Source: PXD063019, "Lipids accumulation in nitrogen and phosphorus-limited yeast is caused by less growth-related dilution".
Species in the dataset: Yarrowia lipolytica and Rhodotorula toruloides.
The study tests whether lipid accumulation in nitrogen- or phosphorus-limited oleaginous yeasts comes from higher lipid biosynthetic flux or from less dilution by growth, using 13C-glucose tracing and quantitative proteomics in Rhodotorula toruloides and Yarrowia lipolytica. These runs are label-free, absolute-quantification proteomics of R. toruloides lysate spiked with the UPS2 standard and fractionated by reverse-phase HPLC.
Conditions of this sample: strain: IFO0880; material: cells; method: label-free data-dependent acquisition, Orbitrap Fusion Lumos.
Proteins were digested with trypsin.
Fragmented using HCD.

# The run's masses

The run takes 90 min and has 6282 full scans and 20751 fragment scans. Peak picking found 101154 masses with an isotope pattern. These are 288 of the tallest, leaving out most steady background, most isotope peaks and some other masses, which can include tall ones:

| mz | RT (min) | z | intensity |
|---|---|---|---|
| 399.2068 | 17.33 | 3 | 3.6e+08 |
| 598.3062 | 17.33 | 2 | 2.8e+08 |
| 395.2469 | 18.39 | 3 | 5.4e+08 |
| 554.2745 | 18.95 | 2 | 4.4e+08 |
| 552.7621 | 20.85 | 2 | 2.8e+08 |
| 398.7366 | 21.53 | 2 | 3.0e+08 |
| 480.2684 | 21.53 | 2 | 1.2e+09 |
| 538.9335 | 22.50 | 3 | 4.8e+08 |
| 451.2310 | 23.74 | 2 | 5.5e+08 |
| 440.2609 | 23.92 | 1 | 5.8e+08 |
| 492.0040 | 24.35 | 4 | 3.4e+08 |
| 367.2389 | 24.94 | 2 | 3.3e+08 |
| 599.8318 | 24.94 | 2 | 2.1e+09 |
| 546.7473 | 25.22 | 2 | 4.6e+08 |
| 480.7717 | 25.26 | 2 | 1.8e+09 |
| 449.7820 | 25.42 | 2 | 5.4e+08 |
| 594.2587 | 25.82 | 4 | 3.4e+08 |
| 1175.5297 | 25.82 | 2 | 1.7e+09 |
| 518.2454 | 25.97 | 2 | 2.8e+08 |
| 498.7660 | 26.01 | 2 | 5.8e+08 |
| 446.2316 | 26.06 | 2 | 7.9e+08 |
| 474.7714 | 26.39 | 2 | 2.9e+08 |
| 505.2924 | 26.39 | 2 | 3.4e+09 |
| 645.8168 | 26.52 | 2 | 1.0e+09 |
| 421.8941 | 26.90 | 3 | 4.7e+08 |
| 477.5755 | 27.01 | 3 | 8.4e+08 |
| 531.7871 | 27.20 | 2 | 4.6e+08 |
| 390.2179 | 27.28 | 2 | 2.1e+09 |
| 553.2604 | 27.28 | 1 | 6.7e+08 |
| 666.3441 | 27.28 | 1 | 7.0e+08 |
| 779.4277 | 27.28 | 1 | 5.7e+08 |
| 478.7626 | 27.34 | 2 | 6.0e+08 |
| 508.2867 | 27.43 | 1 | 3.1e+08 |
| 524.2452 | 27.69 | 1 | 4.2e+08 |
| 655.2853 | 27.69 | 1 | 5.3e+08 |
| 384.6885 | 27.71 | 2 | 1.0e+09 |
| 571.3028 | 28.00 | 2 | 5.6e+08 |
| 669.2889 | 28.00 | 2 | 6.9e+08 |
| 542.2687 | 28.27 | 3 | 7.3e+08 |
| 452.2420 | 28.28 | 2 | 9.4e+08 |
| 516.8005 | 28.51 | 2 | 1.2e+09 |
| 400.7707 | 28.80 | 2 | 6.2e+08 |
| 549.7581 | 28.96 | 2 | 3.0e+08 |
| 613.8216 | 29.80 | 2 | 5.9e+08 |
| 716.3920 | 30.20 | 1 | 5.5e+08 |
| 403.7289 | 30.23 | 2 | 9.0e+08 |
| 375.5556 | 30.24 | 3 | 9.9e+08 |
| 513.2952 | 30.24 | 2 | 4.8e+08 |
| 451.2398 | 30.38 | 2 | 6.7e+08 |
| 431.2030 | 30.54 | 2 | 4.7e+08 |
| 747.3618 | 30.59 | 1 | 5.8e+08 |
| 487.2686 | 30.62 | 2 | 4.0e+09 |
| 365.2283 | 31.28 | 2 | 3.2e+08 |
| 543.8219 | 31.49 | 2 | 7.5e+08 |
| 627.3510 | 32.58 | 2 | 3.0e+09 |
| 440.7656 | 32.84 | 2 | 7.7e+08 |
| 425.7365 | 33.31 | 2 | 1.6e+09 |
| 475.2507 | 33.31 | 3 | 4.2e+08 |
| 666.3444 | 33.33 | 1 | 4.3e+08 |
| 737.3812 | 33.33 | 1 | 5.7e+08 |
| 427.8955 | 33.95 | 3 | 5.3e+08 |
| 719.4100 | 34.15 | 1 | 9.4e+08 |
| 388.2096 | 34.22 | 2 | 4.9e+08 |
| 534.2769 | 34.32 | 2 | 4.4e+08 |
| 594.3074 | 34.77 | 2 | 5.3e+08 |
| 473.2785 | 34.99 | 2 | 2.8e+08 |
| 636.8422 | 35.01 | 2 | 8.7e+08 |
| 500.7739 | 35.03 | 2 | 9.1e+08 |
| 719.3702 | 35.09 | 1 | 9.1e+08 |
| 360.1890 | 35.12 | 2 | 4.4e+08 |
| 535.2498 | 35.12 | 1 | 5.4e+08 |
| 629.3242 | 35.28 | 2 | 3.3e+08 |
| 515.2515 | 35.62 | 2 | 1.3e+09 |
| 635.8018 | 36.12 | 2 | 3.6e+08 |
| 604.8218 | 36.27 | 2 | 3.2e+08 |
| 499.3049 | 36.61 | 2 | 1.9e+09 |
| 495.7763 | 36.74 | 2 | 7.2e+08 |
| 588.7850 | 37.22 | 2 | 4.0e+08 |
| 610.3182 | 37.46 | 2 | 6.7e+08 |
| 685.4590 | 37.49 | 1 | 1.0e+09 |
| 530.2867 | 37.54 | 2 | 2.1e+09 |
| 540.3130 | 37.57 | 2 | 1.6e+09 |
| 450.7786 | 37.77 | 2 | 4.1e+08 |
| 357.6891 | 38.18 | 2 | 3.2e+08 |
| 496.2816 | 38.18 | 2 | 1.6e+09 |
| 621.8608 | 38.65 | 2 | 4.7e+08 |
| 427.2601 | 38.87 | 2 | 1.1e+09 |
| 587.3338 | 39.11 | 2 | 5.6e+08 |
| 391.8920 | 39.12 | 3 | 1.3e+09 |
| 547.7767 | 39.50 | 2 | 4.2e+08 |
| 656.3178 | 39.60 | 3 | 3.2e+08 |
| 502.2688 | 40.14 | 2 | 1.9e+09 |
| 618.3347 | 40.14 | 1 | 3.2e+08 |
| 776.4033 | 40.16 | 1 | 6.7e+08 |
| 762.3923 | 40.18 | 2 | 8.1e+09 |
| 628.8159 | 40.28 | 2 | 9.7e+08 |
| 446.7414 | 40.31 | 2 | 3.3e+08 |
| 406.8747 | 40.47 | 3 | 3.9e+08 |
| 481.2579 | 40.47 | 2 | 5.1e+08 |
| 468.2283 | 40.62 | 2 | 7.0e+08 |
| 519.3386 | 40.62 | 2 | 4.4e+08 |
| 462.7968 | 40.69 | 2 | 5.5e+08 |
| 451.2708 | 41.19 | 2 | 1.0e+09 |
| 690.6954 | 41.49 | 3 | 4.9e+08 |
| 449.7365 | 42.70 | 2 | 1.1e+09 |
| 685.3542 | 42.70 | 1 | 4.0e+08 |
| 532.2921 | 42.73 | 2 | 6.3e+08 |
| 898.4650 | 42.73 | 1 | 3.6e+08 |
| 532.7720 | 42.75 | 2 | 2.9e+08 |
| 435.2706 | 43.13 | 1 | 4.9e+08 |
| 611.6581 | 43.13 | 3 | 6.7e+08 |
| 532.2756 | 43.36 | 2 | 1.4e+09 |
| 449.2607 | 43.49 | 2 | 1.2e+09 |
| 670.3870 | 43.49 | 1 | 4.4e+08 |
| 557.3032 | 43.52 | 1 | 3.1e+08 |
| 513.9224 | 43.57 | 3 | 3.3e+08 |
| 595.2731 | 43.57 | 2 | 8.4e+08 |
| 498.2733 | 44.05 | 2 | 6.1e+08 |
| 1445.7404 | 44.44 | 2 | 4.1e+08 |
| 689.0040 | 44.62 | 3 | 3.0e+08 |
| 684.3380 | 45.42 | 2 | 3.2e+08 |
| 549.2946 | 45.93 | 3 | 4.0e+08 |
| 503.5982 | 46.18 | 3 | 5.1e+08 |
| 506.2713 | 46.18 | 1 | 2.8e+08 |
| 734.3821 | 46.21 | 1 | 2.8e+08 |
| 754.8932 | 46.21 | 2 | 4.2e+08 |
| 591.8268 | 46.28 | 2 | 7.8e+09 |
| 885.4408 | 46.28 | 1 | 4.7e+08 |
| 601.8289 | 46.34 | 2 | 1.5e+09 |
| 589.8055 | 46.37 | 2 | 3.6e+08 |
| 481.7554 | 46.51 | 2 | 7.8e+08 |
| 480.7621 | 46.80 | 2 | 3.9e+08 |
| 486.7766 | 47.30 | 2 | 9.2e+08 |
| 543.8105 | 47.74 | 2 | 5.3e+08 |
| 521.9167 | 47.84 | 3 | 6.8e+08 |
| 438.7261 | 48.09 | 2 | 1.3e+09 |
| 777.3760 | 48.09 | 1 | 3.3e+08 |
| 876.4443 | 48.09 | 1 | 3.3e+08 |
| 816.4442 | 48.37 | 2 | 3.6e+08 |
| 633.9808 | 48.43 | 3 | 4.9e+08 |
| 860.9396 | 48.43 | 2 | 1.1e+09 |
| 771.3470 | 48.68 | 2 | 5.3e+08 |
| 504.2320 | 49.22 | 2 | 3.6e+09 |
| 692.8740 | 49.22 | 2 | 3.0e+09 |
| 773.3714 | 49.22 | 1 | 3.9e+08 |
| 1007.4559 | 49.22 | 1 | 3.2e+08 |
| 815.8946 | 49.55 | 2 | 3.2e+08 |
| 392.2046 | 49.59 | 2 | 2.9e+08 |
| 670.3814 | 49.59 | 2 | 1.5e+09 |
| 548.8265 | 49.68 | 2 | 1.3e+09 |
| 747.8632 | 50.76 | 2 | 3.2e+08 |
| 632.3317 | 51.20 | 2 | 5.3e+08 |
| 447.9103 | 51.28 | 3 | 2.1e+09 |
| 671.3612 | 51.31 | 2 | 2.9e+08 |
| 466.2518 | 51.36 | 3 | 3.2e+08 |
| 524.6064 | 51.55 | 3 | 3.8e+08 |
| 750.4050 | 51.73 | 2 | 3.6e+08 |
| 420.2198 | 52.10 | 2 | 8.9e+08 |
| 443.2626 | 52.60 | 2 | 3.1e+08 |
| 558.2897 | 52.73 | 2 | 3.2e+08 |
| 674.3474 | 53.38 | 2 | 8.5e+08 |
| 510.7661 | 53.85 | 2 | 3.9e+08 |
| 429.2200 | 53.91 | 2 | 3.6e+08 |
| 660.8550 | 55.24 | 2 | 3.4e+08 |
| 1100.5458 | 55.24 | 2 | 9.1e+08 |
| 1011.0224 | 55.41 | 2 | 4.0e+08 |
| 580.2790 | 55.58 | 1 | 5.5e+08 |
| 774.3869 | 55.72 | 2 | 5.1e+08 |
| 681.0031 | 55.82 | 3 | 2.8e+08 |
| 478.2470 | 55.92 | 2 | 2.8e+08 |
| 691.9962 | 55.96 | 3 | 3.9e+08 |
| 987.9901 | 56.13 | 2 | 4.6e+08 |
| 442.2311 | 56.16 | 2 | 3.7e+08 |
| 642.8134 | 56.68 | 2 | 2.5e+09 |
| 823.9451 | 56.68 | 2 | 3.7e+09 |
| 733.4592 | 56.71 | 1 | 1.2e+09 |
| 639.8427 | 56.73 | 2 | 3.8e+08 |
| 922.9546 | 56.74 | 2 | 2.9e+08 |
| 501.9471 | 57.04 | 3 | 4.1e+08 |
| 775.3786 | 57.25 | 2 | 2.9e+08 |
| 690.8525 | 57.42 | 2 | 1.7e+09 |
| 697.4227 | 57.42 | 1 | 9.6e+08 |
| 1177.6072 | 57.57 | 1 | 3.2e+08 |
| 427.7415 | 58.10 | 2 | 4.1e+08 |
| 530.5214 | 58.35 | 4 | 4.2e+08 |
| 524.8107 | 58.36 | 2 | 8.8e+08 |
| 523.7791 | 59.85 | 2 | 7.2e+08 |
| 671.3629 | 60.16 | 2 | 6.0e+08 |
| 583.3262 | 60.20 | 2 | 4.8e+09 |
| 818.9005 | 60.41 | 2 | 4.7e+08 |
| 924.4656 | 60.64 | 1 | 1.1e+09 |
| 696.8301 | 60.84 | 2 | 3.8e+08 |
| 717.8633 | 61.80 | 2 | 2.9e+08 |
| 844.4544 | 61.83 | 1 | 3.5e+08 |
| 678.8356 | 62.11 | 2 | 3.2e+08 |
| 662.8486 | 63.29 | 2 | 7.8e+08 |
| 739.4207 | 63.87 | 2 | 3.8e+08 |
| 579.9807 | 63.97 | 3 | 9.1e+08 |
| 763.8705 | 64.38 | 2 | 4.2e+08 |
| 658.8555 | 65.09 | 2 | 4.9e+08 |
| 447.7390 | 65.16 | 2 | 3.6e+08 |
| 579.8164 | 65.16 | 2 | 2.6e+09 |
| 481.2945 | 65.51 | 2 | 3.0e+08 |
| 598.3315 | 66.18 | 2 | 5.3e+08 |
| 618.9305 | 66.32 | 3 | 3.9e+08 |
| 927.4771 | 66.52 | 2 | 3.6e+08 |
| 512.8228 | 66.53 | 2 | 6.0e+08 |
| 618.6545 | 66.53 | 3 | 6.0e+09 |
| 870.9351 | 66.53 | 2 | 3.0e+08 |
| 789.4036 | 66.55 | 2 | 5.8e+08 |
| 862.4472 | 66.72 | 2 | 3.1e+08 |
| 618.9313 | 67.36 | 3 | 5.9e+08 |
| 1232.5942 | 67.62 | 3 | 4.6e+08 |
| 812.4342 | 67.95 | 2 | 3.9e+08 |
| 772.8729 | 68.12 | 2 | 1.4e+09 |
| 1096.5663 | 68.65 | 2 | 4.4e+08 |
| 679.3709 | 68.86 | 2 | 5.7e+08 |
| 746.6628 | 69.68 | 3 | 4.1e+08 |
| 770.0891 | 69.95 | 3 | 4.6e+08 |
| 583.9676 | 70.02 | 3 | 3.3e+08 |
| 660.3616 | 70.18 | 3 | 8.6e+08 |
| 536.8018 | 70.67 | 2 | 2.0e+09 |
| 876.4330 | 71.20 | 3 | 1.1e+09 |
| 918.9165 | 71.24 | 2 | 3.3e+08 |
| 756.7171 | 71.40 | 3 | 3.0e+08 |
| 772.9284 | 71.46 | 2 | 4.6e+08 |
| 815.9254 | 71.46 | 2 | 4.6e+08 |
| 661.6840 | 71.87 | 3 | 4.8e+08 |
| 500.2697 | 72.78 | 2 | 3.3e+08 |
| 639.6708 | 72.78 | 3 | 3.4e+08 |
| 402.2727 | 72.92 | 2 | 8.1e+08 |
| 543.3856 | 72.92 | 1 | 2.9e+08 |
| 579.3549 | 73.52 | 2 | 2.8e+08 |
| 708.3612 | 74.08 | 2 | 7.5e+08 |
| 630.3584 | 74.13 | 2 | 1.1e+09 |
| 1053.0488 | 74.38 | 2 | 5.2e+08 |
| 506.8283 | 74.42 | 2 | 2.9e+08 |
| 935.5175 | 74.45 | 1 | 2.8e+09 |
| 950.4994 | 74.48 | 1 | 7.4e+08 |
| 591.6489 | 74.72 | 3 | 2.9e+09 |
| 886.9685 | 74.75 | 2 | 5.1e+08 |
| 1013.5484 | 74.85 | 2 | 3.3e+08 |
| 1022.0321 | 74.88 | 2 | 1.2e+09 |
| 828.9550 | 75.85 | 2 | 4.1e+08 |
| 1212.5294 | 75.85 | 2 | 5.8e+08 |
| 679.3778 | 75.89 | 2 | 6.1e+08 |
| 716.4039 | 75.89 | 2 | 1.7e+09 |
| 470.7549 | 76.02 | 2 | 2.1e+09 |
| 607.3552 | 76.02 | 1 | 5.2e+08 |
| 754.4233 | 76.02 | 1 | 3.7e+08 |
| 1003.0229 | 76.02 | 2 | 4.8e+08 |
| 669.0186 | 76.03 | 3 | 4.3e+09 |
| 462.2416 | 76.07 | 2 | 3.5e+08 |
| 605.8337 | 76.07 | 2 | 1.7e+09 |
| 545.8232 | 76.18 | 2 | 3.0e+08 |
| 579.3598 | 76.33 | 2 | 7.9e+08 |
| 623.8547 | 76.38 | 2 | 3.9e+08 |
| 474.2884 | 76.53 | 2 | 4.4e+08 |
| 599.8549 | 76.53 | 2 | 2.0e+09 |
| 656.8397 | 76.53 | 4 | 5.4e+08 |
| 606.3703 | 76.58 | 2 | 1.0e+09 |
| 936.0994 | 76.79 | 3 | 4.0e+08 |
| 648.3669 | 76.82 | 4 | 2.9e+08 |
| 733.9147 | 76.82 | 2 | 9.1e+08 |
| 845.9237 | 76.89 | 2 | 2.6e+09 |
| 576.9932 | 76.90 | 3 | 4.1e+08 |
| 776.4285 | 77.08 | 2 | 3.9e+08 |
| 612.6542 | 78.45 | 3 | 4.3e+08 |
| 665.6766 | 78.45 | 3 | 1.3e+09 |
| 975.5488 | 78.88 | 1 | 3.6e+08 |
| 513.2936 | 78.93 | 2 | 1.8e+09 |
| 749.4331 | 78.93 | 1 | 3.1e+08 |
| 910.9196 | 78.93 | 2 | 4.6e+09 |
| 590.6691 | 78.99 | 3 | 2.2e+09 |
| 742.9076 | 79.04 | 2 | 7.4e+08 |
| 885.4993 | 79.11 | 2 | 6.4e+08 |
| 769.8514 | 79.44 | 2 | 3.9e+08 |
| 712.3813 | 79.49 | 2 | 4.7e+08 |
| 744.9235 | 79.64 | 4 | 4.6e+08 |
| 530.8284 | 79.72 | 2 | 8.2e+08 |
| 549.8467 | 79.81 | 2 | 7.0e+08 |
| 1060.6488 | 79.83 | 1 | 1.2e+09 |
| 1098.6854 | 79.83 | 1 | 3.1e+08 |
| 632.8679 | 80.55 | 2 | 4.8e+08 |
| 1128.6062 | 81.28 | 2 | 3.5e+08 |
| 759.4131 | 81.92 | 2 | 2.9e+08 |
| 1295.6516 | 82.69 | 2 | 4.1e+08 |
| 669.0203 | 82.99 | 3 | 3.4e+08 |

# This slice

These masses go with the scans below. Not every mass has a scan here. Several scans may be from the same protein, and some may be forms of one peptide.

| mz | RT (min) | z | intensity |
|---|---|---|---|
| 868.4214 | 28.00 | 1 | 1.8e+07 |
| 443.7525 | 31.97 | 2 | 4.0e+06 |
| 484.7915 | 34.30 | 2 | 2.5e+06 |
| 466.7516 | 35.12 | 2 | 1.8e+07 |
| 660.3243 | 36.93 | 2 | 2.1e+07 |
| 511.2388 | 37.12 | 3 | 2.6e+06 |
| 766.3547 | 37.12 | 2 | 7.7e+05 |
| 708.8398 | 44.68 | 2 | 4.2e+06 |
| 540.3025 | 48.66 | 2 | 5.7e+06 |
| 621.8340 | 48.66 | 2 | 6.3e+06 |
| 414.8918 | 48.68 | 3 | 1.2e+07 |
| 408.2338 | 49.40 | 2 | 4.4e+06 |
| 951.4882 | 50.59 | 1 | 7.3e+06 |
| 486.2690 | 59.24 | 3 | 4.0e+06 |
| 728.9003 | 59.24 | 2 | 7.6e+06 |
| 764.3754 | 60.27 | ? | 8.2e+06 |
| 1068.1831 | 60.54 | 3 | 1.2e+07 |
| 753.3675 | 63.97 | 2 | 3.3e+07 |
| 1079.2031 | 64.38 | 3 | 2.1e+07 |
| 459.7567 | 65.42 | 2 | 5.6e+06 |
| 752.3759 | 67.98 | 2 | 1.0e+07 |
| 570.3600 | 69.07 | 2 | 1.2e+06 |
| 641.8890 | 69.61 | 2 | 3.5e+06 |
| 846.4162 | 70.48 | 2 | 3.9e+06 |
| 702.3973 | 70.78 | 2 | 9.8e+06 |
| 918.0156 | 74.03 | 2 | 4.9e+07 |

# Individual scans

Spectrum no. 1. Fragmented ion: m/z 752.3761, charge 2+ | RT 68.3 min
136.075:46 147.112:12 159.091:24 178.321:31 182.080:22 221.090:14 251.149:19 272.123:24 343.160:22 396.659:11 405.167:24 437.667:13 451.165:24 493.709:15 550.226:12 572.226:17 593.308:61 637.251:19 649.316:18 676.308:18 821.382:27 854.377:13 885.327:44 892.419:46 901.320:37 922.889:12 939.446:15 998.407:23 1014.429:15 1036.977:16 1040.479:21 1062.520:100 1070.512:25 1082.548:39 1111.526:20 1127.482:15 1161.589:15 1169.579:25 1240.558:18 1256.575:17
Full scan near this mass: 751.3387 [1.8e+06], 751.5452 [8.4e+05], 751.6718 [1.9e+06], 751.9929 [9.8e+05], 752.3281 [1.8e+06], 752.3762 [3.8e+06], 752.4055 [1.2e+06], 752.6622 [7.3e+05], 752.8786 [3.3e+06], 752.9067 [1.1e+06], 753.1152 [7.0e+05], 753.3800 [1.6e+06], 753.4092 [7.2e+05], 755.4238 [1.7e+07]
Candidate: AEAAVGIAALSEMDR (very high, 99%)
Interpreted peaks: 272.12 is b3 | 343.16 is b4 | 550.23 is y4 | 637.25 is y5 | 821.38 is y7 | 892.42 is y8 | 1062.52 is y10 | 1161.59 is y11

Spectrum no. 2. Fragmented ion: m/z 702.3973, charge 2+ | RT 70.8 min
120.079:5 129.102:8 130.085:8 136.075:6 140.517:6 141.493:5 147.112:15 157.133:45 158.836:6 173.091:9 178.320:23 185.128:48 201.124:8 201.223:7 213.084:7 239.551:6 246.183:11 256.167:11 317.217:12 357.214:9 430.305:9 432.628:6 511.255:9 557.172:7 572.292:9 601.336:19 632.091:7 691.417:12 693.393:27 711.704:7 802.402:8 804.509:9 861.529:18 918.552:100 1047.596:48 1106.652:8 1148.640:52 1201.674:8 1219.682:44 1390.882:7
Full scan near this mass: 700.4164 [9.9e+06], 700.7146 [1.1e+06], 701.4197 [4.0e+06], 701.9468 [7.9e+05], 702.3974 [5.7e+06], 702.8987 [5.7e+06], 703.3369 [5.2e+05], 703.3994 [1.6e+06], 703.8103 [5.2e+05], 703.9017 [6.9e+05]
Candidate: ALATEGGLNFIAVK (very high, 99%)
Interpreted peaks: 120.08 is imm(F) | 129.10 is y1-H2O | 130.09 is y1-NH3 | 147.11 is y1 | 157.13 is a2 | 173.09 is internal AT | 185.13 is b2 | 246.18 is y2 | 256.17 is b3 | 317.22 is y3 | 357.21 is b4 | 430.31 is y4 | 601.34 is y12-H2O++ | 691.42 is y6 | 693.39 is precursor-H2O++ | 804.51 is y7 | 861.53 is y8 | 918.55 is y9 | 1047.60 is y10 | 1148.64 is y11 | 1201.67 is y12-H2O | 1219.68 is y12

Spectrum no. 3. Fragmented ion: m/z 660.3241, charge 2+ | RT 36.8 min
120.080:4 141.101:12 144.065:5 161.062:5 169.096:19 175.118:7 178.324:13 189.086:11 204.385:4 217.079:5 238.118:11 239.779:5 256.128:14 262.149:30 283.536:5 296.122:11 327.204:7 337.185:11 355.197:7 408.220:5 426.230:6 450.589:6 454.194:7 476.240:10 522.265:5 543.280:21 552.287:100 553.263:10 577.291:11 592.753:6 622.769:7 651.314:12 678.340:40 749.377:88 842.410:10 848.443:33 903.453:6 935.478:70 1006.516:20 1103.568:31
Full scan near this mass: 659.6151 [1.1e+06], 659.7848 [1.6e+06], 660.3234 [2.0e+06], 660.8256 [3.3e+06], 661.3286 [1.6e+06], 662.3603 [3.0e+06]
Candidate: DTPASVATTVDSR (very high, 99%)
Interpreted peaks: 141.10 is internal PA-CO | 169.10 is internal PA | 175.12 is y1 | 189.09 is a2 | 217.08 is b2 | 238.12 is internal PAS-H2O | 256.13 is internal PAS | 262.15 is y2 | 296.12 is b3-H2O | 355.20 is internal PASV | 454.19 is b5-H2O | 476.24 is y4 | 543.28 is y11-H2O++ | 552.29 is y11++ | 553.26 is b6-H2O | 577.29 is y5 | 651.31 is precursor-H2O++ | 678.34 is y6 | 749.38 is y7 | 848.44 is y8 | 935.48 is y9 | 1006.52 is y10 | 1103.57 is y11

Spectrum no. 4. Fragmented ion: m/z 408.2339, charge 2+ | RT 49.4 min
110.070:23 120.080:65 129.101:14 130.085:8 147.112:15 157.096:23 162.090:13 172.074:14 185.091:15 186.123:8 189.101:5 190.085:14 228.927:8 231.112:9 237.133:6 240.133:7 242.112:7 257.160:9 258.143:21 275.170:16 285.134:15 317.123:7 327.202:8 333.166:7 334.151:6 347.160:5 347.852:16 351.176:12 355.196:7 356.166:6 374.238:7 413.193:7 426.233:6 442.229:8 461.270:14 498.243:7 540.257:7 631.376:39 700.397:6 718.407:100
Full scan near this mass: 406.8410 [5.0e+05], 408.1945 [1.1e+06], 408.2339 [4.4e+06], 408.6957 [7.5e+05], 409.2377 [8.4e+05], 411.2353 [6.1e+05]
Candidate: EKSPVQK (low, 55%) or PSVSALNK (very low, 10%) or none of these (very low, 35%)
Another sequence also explains some of the peaks.
Interpreted peaks, assuming the first: 129.10 is y1-H2O | 130.09 is y1-NH3 | 147.11 is y1 | 240.13 is b2-H2O | 257.16 is y2-H2O | 258.14 is b2 | 275.17 is y2 | 374.24 is y3 | 442.23 is b4

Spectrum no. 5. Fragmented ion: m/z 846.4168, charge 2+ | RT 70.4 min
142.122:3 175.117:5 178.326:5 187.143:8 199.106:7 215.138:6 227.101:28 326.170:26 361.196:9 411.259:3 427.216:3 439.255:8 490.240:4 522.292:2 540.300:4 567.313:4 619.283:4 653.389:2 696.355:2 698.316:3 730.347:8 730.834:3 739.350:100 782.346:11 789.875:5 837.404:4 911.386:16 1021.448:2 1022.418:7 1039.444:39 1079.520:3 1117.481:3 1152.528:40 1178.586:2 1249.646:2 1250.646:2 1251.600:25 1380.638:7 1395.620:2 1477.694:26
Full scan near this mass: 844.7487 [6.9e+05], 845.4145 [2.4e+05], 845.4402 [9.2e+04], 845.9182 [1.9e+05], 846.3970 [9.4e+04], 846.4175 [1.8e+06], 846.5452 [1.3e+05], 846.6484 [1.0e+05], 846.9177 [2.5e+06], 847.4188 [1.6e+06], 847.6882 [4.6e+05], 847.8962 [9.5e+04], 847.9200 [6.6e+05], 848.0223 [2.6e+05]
Candidate: ITPEVIQEYEEWR (very high, 99%)
Interpreted peaks: 175.12 is y1 | 187.14 is a2 | 199.11 is internal TP | 215.14 is b2 | 227.10 is internal PE | 326.17 is internal PEV | 361.20 is y2 | 427.22 is internal TPEV | 439.26 is internal PEVI | 490.24 is y3 | 522.29 is b5-H2O | 540.30 is b5 | 567.31 is internal PEVIQ | 619.28 is y4 | 653.39 is b6 | 696.36 is internal PEVIQE | 730.35 is y11-H2O++ | 730.83 is y11-NH3++ | 739.35 is y11++ | 782.35 is y5 | 789.88 is y12++ | 837.40 is precursor-H2O++ | 911.39 is y6 | 1021.45 is y7-H2O | 1022.42 is y7-NH3 | 1039.44 is y7 | 1152.53 is y8 | 1251.60 is y9 | 1380.64 is y10 | 1477.69 is y11

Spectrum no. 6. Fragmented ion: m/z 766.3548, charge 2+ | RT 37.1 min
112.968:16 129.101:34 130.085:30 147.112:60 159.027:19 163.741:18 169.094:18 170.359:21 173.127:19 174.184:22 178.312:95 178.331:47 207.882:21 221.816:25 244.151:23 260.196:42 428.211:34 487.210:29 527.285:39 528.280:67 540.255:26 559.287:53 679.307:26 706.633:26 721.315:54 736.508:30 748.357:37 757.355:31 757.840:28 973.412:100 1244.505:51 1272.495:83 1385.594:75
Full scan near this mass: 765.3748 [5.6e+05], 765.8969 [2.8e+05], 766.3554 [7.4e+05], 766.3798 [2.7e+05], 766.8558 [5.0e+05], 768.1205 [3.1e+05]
Candidate: SLREEENDC[+125.0477]ALK (high, 90%)
Interpreted peaks: 129.10 is y1-H2O | 130.09 is y1-NH3 | 147.11 is y1 | 173.13 is a2 | 260.20 is y2 | 487.21 is b8++ | 559.29 is y4 | 757.36 is precursor-H2O++ | 757.84 is precursor-NH3++ | 973.41 is b8 | 1244.51 is a10 | 1272.50 is b10 | 1385.59 is b11

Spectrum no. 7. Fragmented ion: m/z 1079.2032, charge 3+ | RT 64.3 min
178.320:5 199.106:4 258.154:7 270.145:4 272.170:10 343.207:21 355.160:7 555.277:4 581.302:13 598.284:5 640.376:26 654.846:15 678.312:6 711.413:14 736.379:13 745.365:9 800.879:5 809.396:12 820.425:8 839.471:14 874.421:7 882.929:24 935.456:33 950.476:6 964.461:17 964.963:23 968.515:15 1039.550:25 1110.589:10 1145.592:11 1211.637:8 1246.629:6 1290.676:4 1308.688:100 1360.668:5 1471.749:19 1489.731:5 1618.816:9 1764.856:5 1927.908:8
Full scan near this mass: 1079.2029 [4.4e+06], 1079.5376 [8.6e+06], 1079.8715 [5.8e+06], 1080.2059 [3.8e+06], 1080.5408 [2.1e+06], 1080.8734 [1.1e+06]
Candidate: RTPPEPAADPLTNEQFYPTAAEQAPTVAPR (very high, 99%)
Interpreted peaks: 199.11 is internal TP | 258.15 is b2 | 270.15 is internal PTA | 272.17 is y2 | 343.21 is y3 | 355.16 is internal PAAD | 555.28 is internal PLTNE | 581.30 is b5 | 598.28 is internal PTAAEQ | 640.38 is y6 | 654.85 is y13++ | 711.41 is y7 | 736.38 is y14++ | 745.37 is b14++ | 800.88 is b15-NH3++ | 809.40 is b15++ | 820.43 is b8 | 839.47 is y8 | 874.42 is b16-NH3++ | 882.93 is b16++ | 935.46 is b9 | 964.46 is b17++ | 964.96 is b17++ isotope | 968.52 is y9 | 1039.55 is y10 | 1110.59 is y11 | 1145.59 is b11 | 1211.64 is y12 | 1246.63 is b12 | 1290.68 is y13-H2O | 1308.69 is y13 | 1471.75 is y14 | 1489.73 is b14 | 1618.82 is y15 | 1764.86 is b16 | 1927.91 is b17

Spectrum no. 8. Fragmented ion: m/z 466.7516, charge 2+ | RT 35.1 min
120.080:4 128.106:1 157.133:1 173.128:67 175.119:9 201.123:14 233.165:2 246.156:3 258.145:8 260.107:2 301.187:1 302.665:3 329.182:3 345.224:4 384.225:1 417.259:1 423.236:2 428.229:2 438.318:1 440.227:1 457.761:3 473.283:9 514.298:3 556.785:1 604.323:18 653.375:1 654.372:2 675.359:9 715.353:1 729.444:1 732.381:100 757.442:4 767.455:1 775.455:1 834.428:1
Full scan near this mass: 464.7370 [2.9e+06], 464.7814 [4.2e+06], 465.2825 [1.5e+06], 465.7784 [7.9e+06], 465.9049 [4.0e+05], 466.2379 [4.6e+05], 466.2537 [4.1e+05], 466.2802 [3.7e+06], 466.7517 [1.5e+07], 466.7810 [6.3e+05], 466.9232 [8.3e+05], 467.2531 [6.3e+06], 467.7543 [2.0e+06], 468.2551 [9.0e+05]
Candidate: SLGAMQVAR (very high, 99%)
Interpreted peaks: 173.13 is a2 | 175.12 is y1 | 201.12 is b2 | 246.16 is y2 | 258.15 is b3 | 260.11 is internal MQ | 301.19 is a4 | 302.67 is y5++ | 329.18 is b4 | 345.22 is y3 | 423.24 is y8++ | 473.28 is y4 | 604.32 is y5 | 675.36 is y6 | 715.35 is y7-NH3 | 732.38 is y7

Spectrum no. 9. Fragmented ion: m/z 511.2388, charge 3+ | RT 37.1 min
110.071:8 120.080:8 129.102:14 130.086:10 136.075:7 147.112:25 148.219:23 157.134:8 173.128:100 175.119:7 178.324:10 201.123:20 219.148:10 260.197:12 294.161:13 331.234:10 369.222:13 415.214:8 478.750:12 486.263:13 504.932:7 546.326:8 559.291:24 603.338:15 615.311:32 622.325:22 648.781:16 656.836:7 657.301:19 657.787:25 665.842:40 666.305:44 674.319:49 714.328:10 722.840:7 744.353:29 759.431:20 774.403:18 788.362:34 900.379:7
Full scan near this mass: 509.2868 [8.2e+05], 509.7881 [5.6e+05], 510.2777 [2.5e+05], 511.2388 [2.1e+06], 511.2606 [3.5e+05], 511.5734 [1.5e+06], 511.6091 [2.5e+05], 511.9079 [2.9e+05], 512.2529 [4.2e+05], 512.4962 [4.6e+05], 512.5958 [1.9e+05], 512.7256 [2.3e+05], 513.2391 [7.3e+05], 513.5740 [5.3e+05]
The same neutral mass as scan 6, in a different charge state and at about the same time. The peaks in common include scan 6's y1, y2 and y4.
Candidate: SLREEENDC[+125.0477]ALK (very high, 99%)
Interpreted peaks: 129.10 is y1-H2O | 130.09 is y1-NH3 | 147.11 is y1 | 173.13 is a2 | 201.12 is b2 | 260.20 is y2 | 331.23 is y3 | 486.26 is b4 | 559.29 is y4 | 615.31 is b5 | 657.79 is y10-NH3++ | 666.31 is y10++ | 674.32 is y5 | 714.33 is y11-NH3++ | 722.84 is y11++ | 744.35 is b6 | 788.36 is y6 | 900.38 is y7-NH3

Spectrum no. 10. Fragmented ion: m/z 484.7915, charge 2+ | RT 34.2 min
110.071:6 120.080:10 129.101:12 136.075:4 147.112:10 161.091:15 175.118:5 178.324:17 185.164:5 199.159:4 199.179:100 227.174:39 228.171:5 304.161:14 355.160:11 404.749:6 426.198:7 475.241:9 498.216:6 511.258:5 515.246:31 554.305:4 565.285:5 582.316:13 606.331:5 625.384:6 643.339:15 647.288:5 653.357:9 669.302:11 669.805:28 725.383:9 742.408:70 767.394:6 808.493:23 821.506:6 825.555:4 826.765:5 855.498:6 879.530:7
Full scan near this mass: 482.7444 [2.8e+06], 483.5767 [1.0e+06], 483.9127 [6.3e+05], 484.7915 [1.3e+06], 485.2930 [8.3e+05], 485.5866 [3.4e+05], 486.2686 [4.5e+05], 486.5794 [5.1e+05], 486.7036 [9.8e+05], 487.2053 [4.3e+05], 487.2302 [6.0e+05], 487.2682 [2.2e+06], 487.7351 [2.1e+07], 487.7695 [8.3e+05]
Candidate: LIVKPEQAA (very high, 99%)
Interpreted peaks: 161.09 is y2 | 199.18 is a2 | 227.17 is b2 | 228.17 is internal VK | 355.16 is internal PEQ | 404.75 is b7++ | 426.20 is internal PEQA | 498.22 is y5-NH3 | 515.25 is y5 | 643.34 is y6 | 725.38 is y7-NH3 | 742.41 is y7 | 808.49 is b7 | 855.50 is y8 | 879.53 is b8

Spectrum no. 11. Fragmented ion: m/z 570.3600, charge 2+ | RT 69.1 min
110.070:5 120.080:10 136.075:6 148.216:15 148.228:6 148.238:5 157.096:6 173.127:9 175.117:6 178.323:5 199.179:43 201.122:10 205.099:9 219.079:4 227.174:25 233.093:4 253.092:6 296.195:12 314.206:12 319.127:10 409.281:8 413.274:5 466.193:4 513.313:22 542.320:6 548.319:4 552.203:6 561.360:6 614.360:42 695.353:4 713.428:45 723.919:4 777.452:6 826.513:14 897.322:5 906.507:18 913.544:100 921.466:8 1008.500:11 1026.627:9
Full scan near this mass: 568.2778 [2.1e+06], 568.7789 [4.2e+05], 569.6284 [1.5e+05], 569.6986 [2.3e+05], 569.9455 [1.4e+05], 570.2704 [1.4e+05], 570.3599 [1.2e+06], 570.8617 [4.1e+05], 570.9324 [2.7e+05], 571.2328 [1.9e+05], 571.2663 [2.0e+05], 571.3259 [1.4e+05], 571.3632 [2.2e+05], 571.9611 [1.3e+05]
Candidate: ILSLVTPQLR (very high, 99%)
Interpreted peaks: 173.13 is internal LS-CO | 175.12 is y1 | 199.18 is a2 | 201.12 is internal LS | 227.17 is b2 | 296.20 is b3-H2O | 314.21 is b3 | 409.28 is b4-H2O | 413.27 is internal LSLV | 513.31 is y4 | 614.36 is y5 | 713.43 is y6 | 826.51 is y7 | 913.54 is y8 | 1026.63 is y9

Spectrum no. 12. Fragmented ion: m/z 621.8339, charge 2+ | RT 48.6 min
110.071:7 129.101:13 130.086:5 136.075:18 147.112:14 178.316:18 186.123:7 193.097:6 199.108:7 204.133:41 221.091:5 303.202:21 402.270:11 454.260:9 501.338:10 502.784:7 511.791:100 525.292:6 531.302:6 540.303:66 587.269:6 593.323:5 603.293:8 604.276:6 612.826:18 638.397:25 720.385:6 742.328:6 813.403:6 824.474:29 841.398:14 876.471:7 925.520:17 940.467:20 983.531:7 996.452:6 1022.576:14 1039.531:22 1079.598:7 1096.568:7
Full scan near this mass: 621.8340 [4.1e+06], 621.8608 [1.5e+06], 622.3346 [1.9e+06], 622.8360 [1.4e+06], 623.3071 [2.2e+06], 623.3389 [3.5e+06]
Candidate: YGPTWHVVVGK (very high, 99%)
Interpreted peaks: 110.07 is imm(H) | 129.10 is y1-H2O | 130.09 is y1-NH3 | 136.08 is imm(Y) | 147.11 is y1 | 186.12 is y2-H2O | 193.10 is a2 | 199.11 is internal PT | 204.13 is y2 | 221.09 is b2 | 303.20 is y3 | 402.27 is y4 | 454.26 is y8-H2O++ | 501.34 is y5 | 502.78 is y9-H2O++ | 511.79 is y9++ | 531.30 is y10-H2O++ | 540.30 is y10++ | 612.83 is precursor-H2O++ | 638.40 is y6 | 720.39 is internal PTWHVV | 742.33 is b6 | 813.40 is a7 | 824.47 is y7 | 841.40 is b7 | 925.52 is y8 | 940.47 is b8 | 1022.58 is y9 | 1039.53 is b9 | 1079.60 is y10

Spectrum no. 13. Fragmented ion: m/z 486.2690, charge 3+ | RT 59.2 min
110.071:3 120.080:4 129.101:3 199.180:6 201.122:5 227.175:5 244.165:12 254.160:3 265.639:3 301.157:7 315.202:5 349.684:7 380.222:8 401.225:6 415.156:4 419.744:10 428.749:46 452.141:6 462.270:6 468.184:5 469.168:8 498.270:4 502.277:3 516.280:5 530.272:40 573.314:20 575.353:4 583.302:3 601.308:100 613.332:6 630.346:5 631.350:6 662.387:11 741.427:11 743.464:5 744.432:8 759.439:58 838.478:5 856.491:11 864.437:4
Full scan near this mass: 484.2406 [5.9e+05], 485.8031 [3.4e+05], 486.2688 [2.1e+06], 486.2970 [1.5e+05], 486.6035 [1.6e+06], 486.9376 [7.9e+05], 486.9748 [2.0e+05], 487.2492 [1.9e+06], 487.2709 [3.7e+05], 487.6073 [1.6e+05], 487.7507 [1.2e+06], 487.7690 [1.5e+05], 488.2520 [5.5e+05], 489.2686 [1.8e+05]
Candidate: RPFEAPPSLFAPK (very high, 99%)
Interpreted peaks: 120.08 is imm(F) | 129.10 is y1-H2O | 201.12 is internal SL | 244.17 is y2 | 254.16 is b2 | 265.64 is b4++ | 301.16 is b5++ | 315.20 is y3 | 349.68 is b6++ | 380.22 is y7++ | 401.23 is b3 | 419.74 is y8-H2O++ | 428.75 is y8++ | 462.27 is y4 | 498.27 is b9++ | 502.28 is a4 | 516.28 is internal PSLFA | 530.27 is b4 | 573.31 is a5 | 575.35 is y5 | 583.30 is b5-H2O | 601.31 is b5 | 613.33 is internal PPSLFA | 662.39 is y6 | 741.43 is y7-H2O | 759.44 is y7 | 838.48 is y8-H2O | 856.49 is y8 | 864.44 is b8-H2O

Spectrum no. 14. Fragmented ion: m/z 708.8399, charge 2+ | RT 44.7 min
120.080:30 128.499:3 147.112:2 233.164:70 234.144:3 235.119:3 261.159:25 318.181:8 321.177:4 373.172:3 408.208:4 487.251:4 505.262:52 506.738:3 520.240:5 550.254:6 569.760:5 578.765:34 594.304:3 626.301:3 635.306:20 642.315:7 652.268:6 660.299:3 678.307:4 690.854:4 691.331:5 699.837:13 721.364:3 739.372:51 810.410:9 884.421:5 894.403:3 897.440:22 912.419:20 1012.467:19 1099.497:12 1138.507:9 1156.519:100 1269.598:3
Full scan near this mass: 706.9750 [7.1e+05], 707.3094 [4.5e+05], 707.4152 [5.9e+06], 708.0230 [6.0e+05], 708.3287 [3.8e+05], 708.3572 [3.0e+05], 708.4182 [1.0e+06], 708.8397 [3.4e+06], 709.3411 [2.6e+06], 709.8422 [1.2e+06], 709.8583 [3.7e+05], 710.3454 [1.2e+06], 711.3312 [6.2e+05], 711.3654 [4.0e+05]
Candidate: none found

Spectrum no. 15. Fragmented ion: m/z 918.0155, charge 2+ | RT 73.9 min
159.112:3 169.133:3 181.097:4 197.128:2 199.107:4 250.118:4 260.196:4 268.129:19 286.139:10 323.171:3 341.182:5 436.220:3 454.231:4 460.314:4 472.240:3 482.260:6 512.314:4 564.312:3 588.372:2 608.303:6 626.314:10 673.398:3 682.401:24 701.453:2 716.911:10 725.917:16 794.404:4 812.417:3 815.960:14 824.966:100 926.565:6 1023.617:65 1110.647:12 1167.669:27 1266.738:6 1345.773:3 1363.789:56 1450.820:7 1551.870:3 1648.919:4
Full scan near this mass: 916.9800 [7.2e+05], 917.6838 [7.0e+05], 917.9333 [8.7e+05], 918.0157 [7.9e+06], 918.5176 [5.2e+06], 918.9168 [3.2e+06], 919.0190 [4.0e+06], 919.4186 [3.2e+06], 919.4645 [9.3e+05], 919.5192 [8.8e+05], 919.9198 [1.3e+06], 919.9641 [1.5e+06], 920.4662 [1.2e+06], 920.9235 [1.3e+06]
Candidate: SVPTSPVGSPPQLQSILK (very high, 99%)
Interpreted peaks: 159.11 is a2 | 169.13 is internal VP-CO | 181.10 is internal PT-H2O | 197.13 is internal VP | 199.11 is internal PT | 260.20 is y2 | 268.13 is internal PTS-H2O | 286.14 is internal PTS | 323.17 is internal PPQ | 341.18 is internal SPVG | 454.23 is b5-H2O | 460.31 is y4 | 472.24 is b5 | 482.26 is internal PTSPV | 512.31 is y9++ | 564.31 is internal PPQLQ | 588.37 is y5 | 673.40 is y13-H2O++ | 682.40 is y13++ | 701.45 is y6 | 716.91 is y14-H2O++ | 725.92 is y14++ | 794.40 is b9-H2O | 812.42 is b9 | 815.96 is y16-H2O++ | 824.97 is y16++ | 926.57 is y8 | 1023.62 is y9 | 1110.65 is y10 | 1167.67 is y11 | 1266.74 is y12 | 1345.77 is y13-H2O | 1363.79 is y13 | 1450.82 is y14 | 1551.87 is y15 | 1648.92 is y16

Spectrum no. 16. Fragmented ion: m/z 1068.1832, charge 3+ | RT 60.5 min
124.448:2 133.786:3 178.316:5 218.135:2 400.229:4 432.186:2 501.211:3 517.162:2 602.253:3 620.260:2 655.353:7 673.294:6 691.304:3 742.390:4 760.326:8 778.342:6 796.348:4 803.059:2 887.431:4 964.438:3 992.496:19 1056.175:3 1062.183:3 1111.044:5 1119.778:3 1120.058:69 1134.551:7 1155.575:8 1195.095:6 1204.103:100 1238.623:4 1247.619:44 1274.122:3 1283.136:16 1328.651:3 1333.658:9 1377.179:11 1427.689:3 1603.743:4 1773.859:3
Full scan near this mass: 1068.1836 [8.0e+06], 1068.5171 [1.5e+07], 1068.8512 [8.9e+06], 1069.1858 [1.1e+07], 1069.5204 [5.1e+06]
Candidate: GFGSTSTASPAPGTPLGLSTSGHGSFTSPGTPAGR (high, 90%)
Interpreted peaks: 400.23 is y4 | 432.19 is b5-H2O | 620.26 is b7-H2O | 655.35 is y7 | 691.30 is b8-H2O | 742.39 is y8 | 778.34 is b9-H2O | 796.35 is b9 | 887.43 is y19++ | 964.44 is b11 | 992.50 is y21++ | 1062.18 is precursor-H2O+++ | 1111.04 is y24-H2O++ | 1120.06 is y24++ | 1134.55 is y12 | 1155.58 is y25++ | 1195.10 is y26-H2O++ | 1204.10 is y26++ | 1238.62 is y27-H2O++ | 1247.62 is y27++ | 1274.12 is y28-H2O++ | 1283.14 is y28++ | 1333.66 is y29++ | 1377.18 is y30++ | 1427.69 is y31++ | 1603.74 is y17 | 1773.86 is y19

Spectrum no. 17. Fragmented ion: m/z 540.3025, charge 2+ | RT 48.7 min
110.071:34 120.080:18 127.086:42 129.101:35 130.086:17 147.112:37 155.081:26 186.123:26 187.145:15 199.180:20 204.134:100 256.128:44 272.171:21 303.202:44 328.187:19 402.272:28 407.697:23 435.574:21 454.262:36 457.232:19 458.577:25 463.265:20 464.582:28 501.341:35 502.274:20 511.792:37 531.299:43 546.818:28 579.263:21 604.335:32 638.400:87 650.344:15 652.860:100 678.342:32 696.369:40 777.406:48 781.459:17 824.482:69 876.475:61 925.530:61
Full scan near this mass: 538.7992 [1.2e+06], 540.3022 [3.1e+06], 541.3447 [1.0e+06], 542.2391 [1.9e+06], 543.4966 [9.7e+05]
Compared with scan 12, the neutral mass is about 163.06 Da lighter. The two peak together, so the shorter may have broken off the longer in the ion source. The peaks in common include scan 12's y2, y3, y4, y5, y6, y7, y8 and y9++. Moved by the same mass: scan 12's b6 to 579.26 (b5 here), b7 to 678.34 (b6 here), b8 to 777.41 (b7 here), b9 to 876.48 (b8 here).
Candidate: GPTWHVVVGK (very high, 99%)
Interpreted peaks: 110.07 is imm(H) | 127.09 is a2 | 129.10 is y1-H2O | 130.09 is y1-NH3 | 147.11 is y1 | 155.08 is b2 | 186.12 is y2-H2O | 204.13 is y2 | 256.13 is b3 | 303.20 is y3 | 402.27 is y4 | 454.26 is y8-H2O++ | 463.27 is y8++ | 501.34 is y5 | 511.79 is y9++ | 531.30 is precursor-H2O++ | 579.26 is b5 | 638.40 is y6 | 650.34 is a6 | 678.34 is b6 | 777.41 is b7 | 824.48 is y7 | 876.48 is b8 | 925.53 is y8

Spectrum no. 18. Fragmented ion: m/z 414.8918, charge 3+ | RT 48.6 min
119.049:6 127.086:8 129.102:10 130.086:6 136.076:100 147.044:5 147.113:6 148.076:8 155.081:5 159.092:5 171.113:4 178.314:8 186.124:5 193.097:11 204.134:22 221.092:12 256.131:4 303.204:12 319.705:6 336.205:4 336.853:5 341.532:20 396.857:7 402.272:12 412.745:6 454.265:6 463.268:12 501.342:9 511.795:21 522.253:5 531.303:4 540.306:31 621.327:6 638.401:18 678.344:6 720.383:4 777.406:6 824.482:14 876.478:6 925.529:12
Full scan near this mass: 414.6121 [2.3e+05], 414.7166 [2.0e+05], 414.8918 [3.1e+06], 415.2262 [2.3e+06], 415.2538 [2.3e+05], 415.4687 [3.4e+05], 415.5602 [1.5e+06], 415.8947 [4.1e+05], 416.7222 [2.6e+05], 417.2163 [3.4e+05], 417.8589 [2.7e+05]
Same neutral mass as scan 12, at another charge and at about the same time. The peaks in common include scan 12's y3, y4, y5, y6, y7, y8, y9++ and y10++.
Candidate: YGPTWHVVVGK (very high, 99%)
Interpreted peaks: 127.09 is internal GP-CO | 129.10 is y1-H2O | 130.09 is y1-NH3 | 136.08 is imm(Y) | 147.11 is y1 | 155.08 is internal GP | 159.09 is imm(W) | 186.12 is y2-H2O | 193.10 is a2 | 204.13 is y2 | 221.09 is b2 | 256.13 is internal GPT | 303.20 is y3 | 319.71 is y6++ | 336.21 is internal HVV | 341.53 is y9+++ | 402.27 is y4 | 412.75 is y7++ | 454.27 is y8-H2O++ | 463.27 is y8++ | 501.34 is y5 | 511.80 is y9++ | 531.30 is y10-H2O++ | 540.31 is y10++ | 638.40 is y6 | 720.38 is internal PTWHVV | 824.48 is y7 | 925.53 is y8

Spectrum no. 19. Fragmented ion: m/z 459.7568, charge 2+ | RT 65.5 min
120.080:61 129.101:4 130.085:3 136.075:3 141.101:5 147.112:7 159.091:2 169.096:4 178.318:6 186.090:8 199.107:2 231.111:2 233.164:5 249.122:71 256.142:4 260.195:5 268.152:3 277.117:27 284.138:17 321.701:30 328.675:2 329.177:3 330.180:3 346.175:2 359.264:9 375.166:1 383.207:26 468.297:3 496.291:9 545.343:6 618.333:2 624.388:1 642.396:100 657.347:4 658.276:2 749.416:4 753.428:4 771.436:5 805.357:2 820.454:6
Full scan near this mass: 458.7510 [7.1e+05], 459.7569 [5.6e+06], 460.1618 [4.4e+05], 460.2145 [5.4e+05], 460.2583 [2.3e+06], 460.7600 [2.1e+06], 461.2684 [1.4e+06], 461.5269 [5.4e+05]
Candidate: FEPWVLK (very high, 98%)
Interpreted peaks: 120.08 is imm(F) | 129.10 is y1-H2O | 130.09 is y1-NH3 | 147.11 is y1 | 159.09 is imm(W) | 249.12 is a2 | 256.14 is internal PW-CO | 260.20 is y2 | 277.12 is b2 | 284.14 is internal PW | 321.70 is y5++ | 346.18 is a3 | 359.26 is y3 | 383.21 is internal PWV | 496.29 is internal PWVL | 545.34 is y4 | 642.40 is y5 | 753.43 is y6-H2O | 771.44 is y6

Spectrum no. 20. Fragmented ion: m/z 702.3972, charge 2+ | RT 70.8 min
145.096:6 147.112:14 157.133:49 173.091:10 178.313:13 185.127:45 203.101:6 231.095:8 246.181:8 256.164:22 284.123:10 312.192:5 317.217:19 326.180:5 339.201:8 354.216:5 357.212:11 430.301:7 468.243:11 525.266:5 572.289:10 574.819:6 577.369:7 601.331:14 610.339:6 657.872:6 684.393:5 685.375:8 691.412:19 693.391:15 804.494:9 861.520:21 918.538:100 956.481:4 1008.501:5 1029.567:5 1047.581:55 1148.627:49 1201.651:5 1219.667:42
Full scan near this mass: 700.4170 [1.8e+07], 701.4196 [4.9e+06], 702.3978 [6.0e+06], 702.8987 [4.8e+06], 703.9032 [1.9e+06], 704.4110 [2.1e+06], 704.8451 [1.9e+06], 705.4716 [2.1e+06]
The same precursor as scan 2 and at about the same time. Shared peaks include that scan's y4, y6, y7, y8, y9, y10, y11 and y12.
Candidate: ALATEGGLNFIAVK (very high, 99%)
Interpreted peaks: 145.10 is internal AT-CO | 147.11 is y1 | 157.13 is a2 | 173.09 is internal AT | 185.13 is b2 | 203.10 is internal TE-CO | 231.10 is internal TE | 246.18 is y2 | 256.16 is b3 | 317.22 is y3 | 339.20 is b4-H2O | 357.21 is b4 | 430.30 is y4 | 468.24 is b5-H2O | 525.27 is b6-H2O | 574.82 is y11++ | 577.37 is y5 | 601.33 is y12-H2O++ | 610.34 is y12++ | 657.87 is y13-H2O++ | 691.41 is y6 | 693.39 is precursor-H2O++ | 804.49 is y7 | 861.52 is y8 | 918.54 is y9 | 956.48 is b10-H2O | 1029.57 is y10-H2O | 1047.58 is y10 | 1148.63 is y11 | 1201.65 is y12-H2O | 1219.67 is y12

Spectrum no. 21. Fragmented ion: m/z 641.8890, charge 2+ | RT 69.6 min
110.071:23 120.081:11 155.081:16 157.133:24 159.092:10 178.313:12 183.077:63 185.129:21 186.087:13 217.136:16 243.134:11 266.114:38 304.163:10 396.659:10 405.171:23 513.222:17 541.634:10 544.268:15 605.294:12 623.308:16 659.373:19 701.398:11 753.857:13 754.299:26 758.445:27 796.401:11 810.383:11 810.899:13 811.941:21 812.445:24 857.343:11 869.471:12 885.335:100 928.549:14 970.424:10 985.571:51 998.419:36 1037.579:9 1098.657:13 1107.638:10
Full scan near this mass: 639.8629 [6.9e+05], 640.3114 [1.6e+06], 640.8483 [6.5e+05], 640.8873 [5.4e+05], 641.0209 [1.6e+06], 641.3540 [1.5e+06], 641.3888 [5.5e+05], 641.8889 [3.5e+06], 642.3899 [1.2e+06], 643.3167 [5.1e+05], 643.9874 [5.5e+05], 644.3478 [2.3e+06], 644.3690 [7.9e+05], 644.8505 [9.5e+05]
Candidate: ALLGGLVAQEAIK (high, 90%)
Interpreted peaks: 157.13 is a2 | 185.13 is b2 | 659.37 is y6 | 758.45 is y7 | 928.55 is y9 | 985.57 is y10 | 1098.66 is y11

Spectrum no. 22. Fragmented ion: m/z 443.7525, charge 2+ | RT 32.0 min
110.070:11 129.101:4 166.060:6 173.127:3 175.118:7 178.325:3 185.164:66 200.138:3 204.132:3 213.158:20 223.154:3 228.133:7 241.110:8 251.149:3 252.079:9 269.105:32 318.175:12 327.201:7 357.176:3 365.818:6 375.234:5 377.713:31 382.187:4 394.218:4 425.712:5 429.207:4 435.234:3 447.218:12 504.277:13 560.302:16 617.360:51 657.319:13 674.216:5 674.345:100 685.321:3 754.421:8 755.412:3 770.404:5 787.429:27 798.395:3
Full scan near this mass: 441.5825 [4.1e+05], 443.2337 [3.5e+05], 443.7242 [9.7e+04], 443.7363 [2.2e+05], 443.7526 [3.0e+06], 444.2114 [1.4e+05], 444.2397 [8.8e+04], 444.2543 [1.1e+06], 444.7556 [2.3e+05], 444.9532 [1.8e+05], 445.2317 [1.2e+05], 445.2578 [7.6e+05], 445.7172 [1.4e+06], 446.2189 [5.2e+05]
Candidate: VLNLENGK (very high, 99%)
Interpreted peaks: 129.10 is y1-H2O | 185.16 is a2 | 200.14 is internal LN-CO | 204.13 is y2 | 213.16 is b2 | 228.13 is internal LN | 318.18 is y3 | 327.20 is b3 | 357.18 is internal NLE | 394.22 is y7++ | 429.21 is y4-H2O | 435.23 is precursor-NH3++ | 447.22 is y4 | 560.30 is y5 | 657.32 is y6-NH3 | 674.35 is y6 | 770.40 is y7-NH3 | 787.43 is y7
Likely co-fragmented peptide: MHLESLR [z=2] - 175.12 is y1 | 269.11 is b2 | 375.23 is y3 | 382.19 is b3 | 504.28 is y4 | 617.36 is y5 | 754.42 is y6

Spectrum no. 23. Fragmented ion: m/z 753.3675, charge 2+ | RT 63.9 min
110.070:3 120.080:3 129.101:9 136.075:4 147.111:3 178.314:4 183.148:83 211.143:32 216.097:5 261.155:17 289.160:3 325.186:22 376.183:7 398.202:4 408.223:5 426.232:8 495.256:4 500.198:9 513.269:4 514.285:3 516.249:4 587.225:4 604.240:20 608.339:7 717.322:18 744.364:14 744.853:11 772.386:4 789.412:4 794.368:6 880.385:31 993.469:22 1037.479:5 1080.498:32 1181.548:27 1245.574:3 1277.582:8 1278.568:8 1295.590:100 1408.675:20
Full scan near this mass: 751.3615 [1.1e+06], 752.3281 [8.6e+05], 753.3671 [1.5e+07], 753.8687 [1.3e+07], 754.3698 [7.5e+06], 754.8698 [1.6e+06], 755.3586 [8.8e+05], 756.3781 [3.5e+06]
Candidate: PINTSLYLC[+125.0477]DNK (very high, 99%)
Interpreted peaks: 129.10 is y1-H2O | 136.08 is imm(Y) | 147.11 is y1 | 183.15 is a2 | 211.14 is b2 | 216.10 is internal NT | 261.16 is y2 | 325.19 is b3 | 376.18 is y3 | 408.22 is b4-H2O | 426.23 is b4 | 495.26 is b5-H2O | 513.27 is b5 | 604.24 is y4 | 608.34 is b6-H2O | 717.32 is y5 | 744.36 is precursor-H2O++ | 744.85 is precursor-NH3++ | 772.39 is b7-NH3 | 789.41 is b7 | 880.39 is y6 | 993.47 is y7 | 1080.50 is y8 | 1181.55 is y9 | 1245.57 is b10 | 1277.58 is y10-H2O | 1278.57 is y10-NH3 | 1295.59 is y10 | 1408.68 is y11

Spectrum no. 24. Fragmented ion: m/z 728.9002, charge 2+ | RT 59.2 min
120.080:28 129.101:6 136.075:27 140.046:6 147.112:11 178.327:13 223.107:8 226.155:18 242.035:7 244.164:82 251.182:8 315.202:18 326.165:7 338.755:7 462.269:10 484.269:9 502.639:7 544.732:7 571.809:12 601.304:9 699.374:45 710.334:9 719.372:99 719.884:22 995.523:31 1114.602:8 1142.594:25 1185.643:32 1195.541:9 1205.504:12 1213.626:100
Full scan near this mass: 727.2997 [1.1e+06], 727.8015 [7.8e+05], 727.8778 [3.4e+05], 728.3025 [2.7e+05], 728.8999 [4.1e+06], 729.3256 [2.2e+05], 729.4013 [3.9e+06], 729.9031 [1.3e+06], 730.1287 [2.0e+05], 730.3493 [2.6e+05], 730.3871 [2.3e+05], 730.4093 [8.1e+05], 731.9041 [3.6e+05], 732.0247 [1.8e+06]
Same neutral mass as scan 13, at another charge and at about the same time. Shared peaks include that scan's b5, y2, y3 and y4.
Candidate: RPFEAPPSLFAPK (high, 90%)
Interpreted peaks: 120.08 is imm(F) | 129.10 is y1-H2O | 147.11 is y1 | 226.16 is y2-H2O | 244.16 is y2 | 315.20 is y3 | 462.27 is y4 | 601.30 is b5 | 995.52 is b9 | 1114.60 is a10 | 1142.59 is b10 | 1185.64 is a11 | 1213.63 is b11

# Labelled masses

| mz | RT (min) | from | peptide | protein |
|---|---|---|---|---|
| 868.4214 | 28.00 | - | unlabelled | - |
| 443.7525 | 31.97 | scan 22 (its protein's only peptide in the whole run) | VLNLENGK | BY PROTMAP: gi|647400532|emb|CDR46091.1| RHTO0S12e00210g1_1 [Rhodosporidium toruloides] (A0A0K3CPF1) (rests on one peptide) |
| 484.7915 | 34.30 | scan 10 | LIVKPEQAA | FGENESH: predicted gene_1.392 protein (A0A0K3CBL4) |
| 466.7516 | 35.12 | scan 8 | SLGAMQVAR | RHTO0S29e00496g1_1 (A0A061BNS3) |
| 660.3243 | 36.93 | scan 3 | DTPASVATTVDSR | BY PROTMAP: gi|472585459|gb|EMS23013.1| Usp (Universal stress protein) family protein [Rhodosporidium toruloides NP11] gi|647399427|emb|CDR44189.1| RHTO0S09e01024g1_1 [Rhodosporidium toruloides] (A0A0K3CMM8) |
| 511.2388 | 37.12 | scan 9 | SLREEENDC[+125.0477]ALK | NEDD8-activating enzyme E1 regulatory subunit (A0A2T0A2C8) |
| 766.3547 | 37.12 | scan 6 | SLREEENDC[+125.0477]ALK | NEDD8-activating enzyme E1 regulatory subunit (A0A2T0A2C8) |
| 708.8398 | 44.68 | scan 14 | unlabelled | - |
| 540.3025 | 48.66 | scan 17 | GPTWHVVVGK | Dynein light chain (A0A061AF09) |
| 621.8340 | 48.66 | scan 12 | YGPTWHVVVGK | Dynein light chain (A0A061AF09) |
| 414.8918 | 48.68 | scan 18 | YGPTWHVVVGK | Dynein light chain (A0A061AF09) |
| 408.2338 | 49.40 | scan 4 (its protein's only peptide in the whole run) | EKSPVQK (uncertain) | SMAD/FHA domain-containing protein (A0A1D8NDL6), if the peptide is right (rests on one peptide) |
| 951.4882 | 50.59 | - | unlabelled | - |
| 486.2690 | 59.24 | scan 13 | RPFEAPPSLFAPK | RHTO0S29e00496g1_1 (A0A061BNS3) |
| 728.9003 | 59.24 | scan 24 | RPFEAPPSLFAPK | RHTO0S29e00496g1_1 (A0A061BNS3) |
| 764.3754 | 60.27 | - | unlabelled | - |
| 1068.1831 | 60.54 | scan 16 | GFGSTSTASPAPGTPLGLSTSGHGSFTSPGTPAGR | BY PROTMAP: gi|342320334|gb|EGU12275.1| putative Nucleoporin [Rhodotorula glutinis ATCC 204091] (A0A0K3CVZ5) |
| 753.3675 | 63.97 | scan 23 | PINTSLYLC[+125.0477]DNK | eRF1/Pelota-like N-terminal domain-containing protein (A0A2T0A8L8) |
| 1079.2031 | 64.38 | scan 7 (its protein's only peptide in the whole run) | RTPPEPAADPLTNEQFYPTAAEQAPTVAPR | Uncharacterized protein (A0A2T0A763) (rests on one peptide) |
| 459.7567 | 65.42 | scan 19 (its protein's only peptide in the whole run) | FEPWVLK | L-lactate dehydrogenase (cytochrome) (A0A2T0A995) (rests on one peptide) |
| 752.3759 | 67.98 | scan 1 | AEAAVGIAALSEMDR | eRF1/Pelota-like N-terminal domain-containing protein (A0A2T0A8L8) |
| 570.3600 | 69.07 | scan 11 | ILSLVTPQLR | FGENESH: predicted gene_1.392 protein (A0A0K3CBL4) |
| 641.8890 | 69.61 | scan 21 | ALLGGLVAQEAIK | NEDD8-activating enzyme E1 regulatory subunit (A0A2T0A2C8) |
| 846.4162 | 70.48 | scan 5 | ITPEVIQEYEEWR | P-loop containing nucleoside triphosphate hydrolase protein (A0A0K3CC16) |
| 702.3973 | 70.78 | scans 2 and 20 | ALATEGGLNFIAVK | P-loop containing nucleoside triphosphate hydrolase protein (A0A0K3CC16) |
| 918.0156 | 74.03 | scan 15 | SVPTSPVGSPPQLQSILK | BY PROTMAP: gi|472585459|gb|EMS23013.1| Usp (Universal stress protein) family protein [Rhodosporidium toruloides NP11] gi|647399427|emb|CDR44189.1| RHTO0S09e01024g1_1 [Rhodosporidium toruloides] (A0A0K3CMM8) |

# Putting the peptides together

- Scans 1 and 23: 2 peptides of eRF1/Pelota-like N-terminal domain-containing protein (AAT19DRAFT_14707, A0A2T0A8L8). These scans cover residues 117-128 and 355-369 of its 458 residues.
- Scans 2, 5 and 20: 2 peptides of P-loop containing nucleoside triphosphate hydrolase protein (FGENESH: predicted gene_1.562, A0A0K3CC16). These scans cover residues 628-641 and 821-833 of its 841 residues.
- Scans 3 and 15: 2 peptides of BY PROTMAP: gi|472585459|gb|EMS23013.1| Usp (Universal stress protein) family protein [Rhodosporidium toruloides NP11] gi|647399427|emb|CDR44189.1| RHTO0S09e01024g1_1 [Rhodosporidium toruloides] (FGENESH: predicted gene_11.294, A0A0K3CMM8). These scans cover residues 24-41 and 89-101 of its 428 residues.
- Scans 6, 9 and 21: 2 peptides of NEDD8-activating enzyme E1 regulatory subunit (AAT19DRAFT_9503, A0A2T0A2C8). These scans cover residues 431-442 and 560-572 of its 599 residues.
- Scans 8, 13 and 24: 2 peptides of RHTO0S29e00496g1_1 (RHTO0S_29e00496g, A0A061BNS3). These scans cover residues 11-19 and 151-163 of its 186 residues.
- Scans 10 and 11: 2 peptides of FGENESH: predicted gene_1.392 protein (FGENESH: predicted gene_1.392, A0A0K3CBL4). These scans cover residues 274-283 and 366-374 of its 395 residues.
- Scans 12, 17 and 18: 2 peptides of Dynein light chain (FGENESH: predicted gene_1.715, A0A061AF09). These scans cover residues 63-73 of its 102 residues.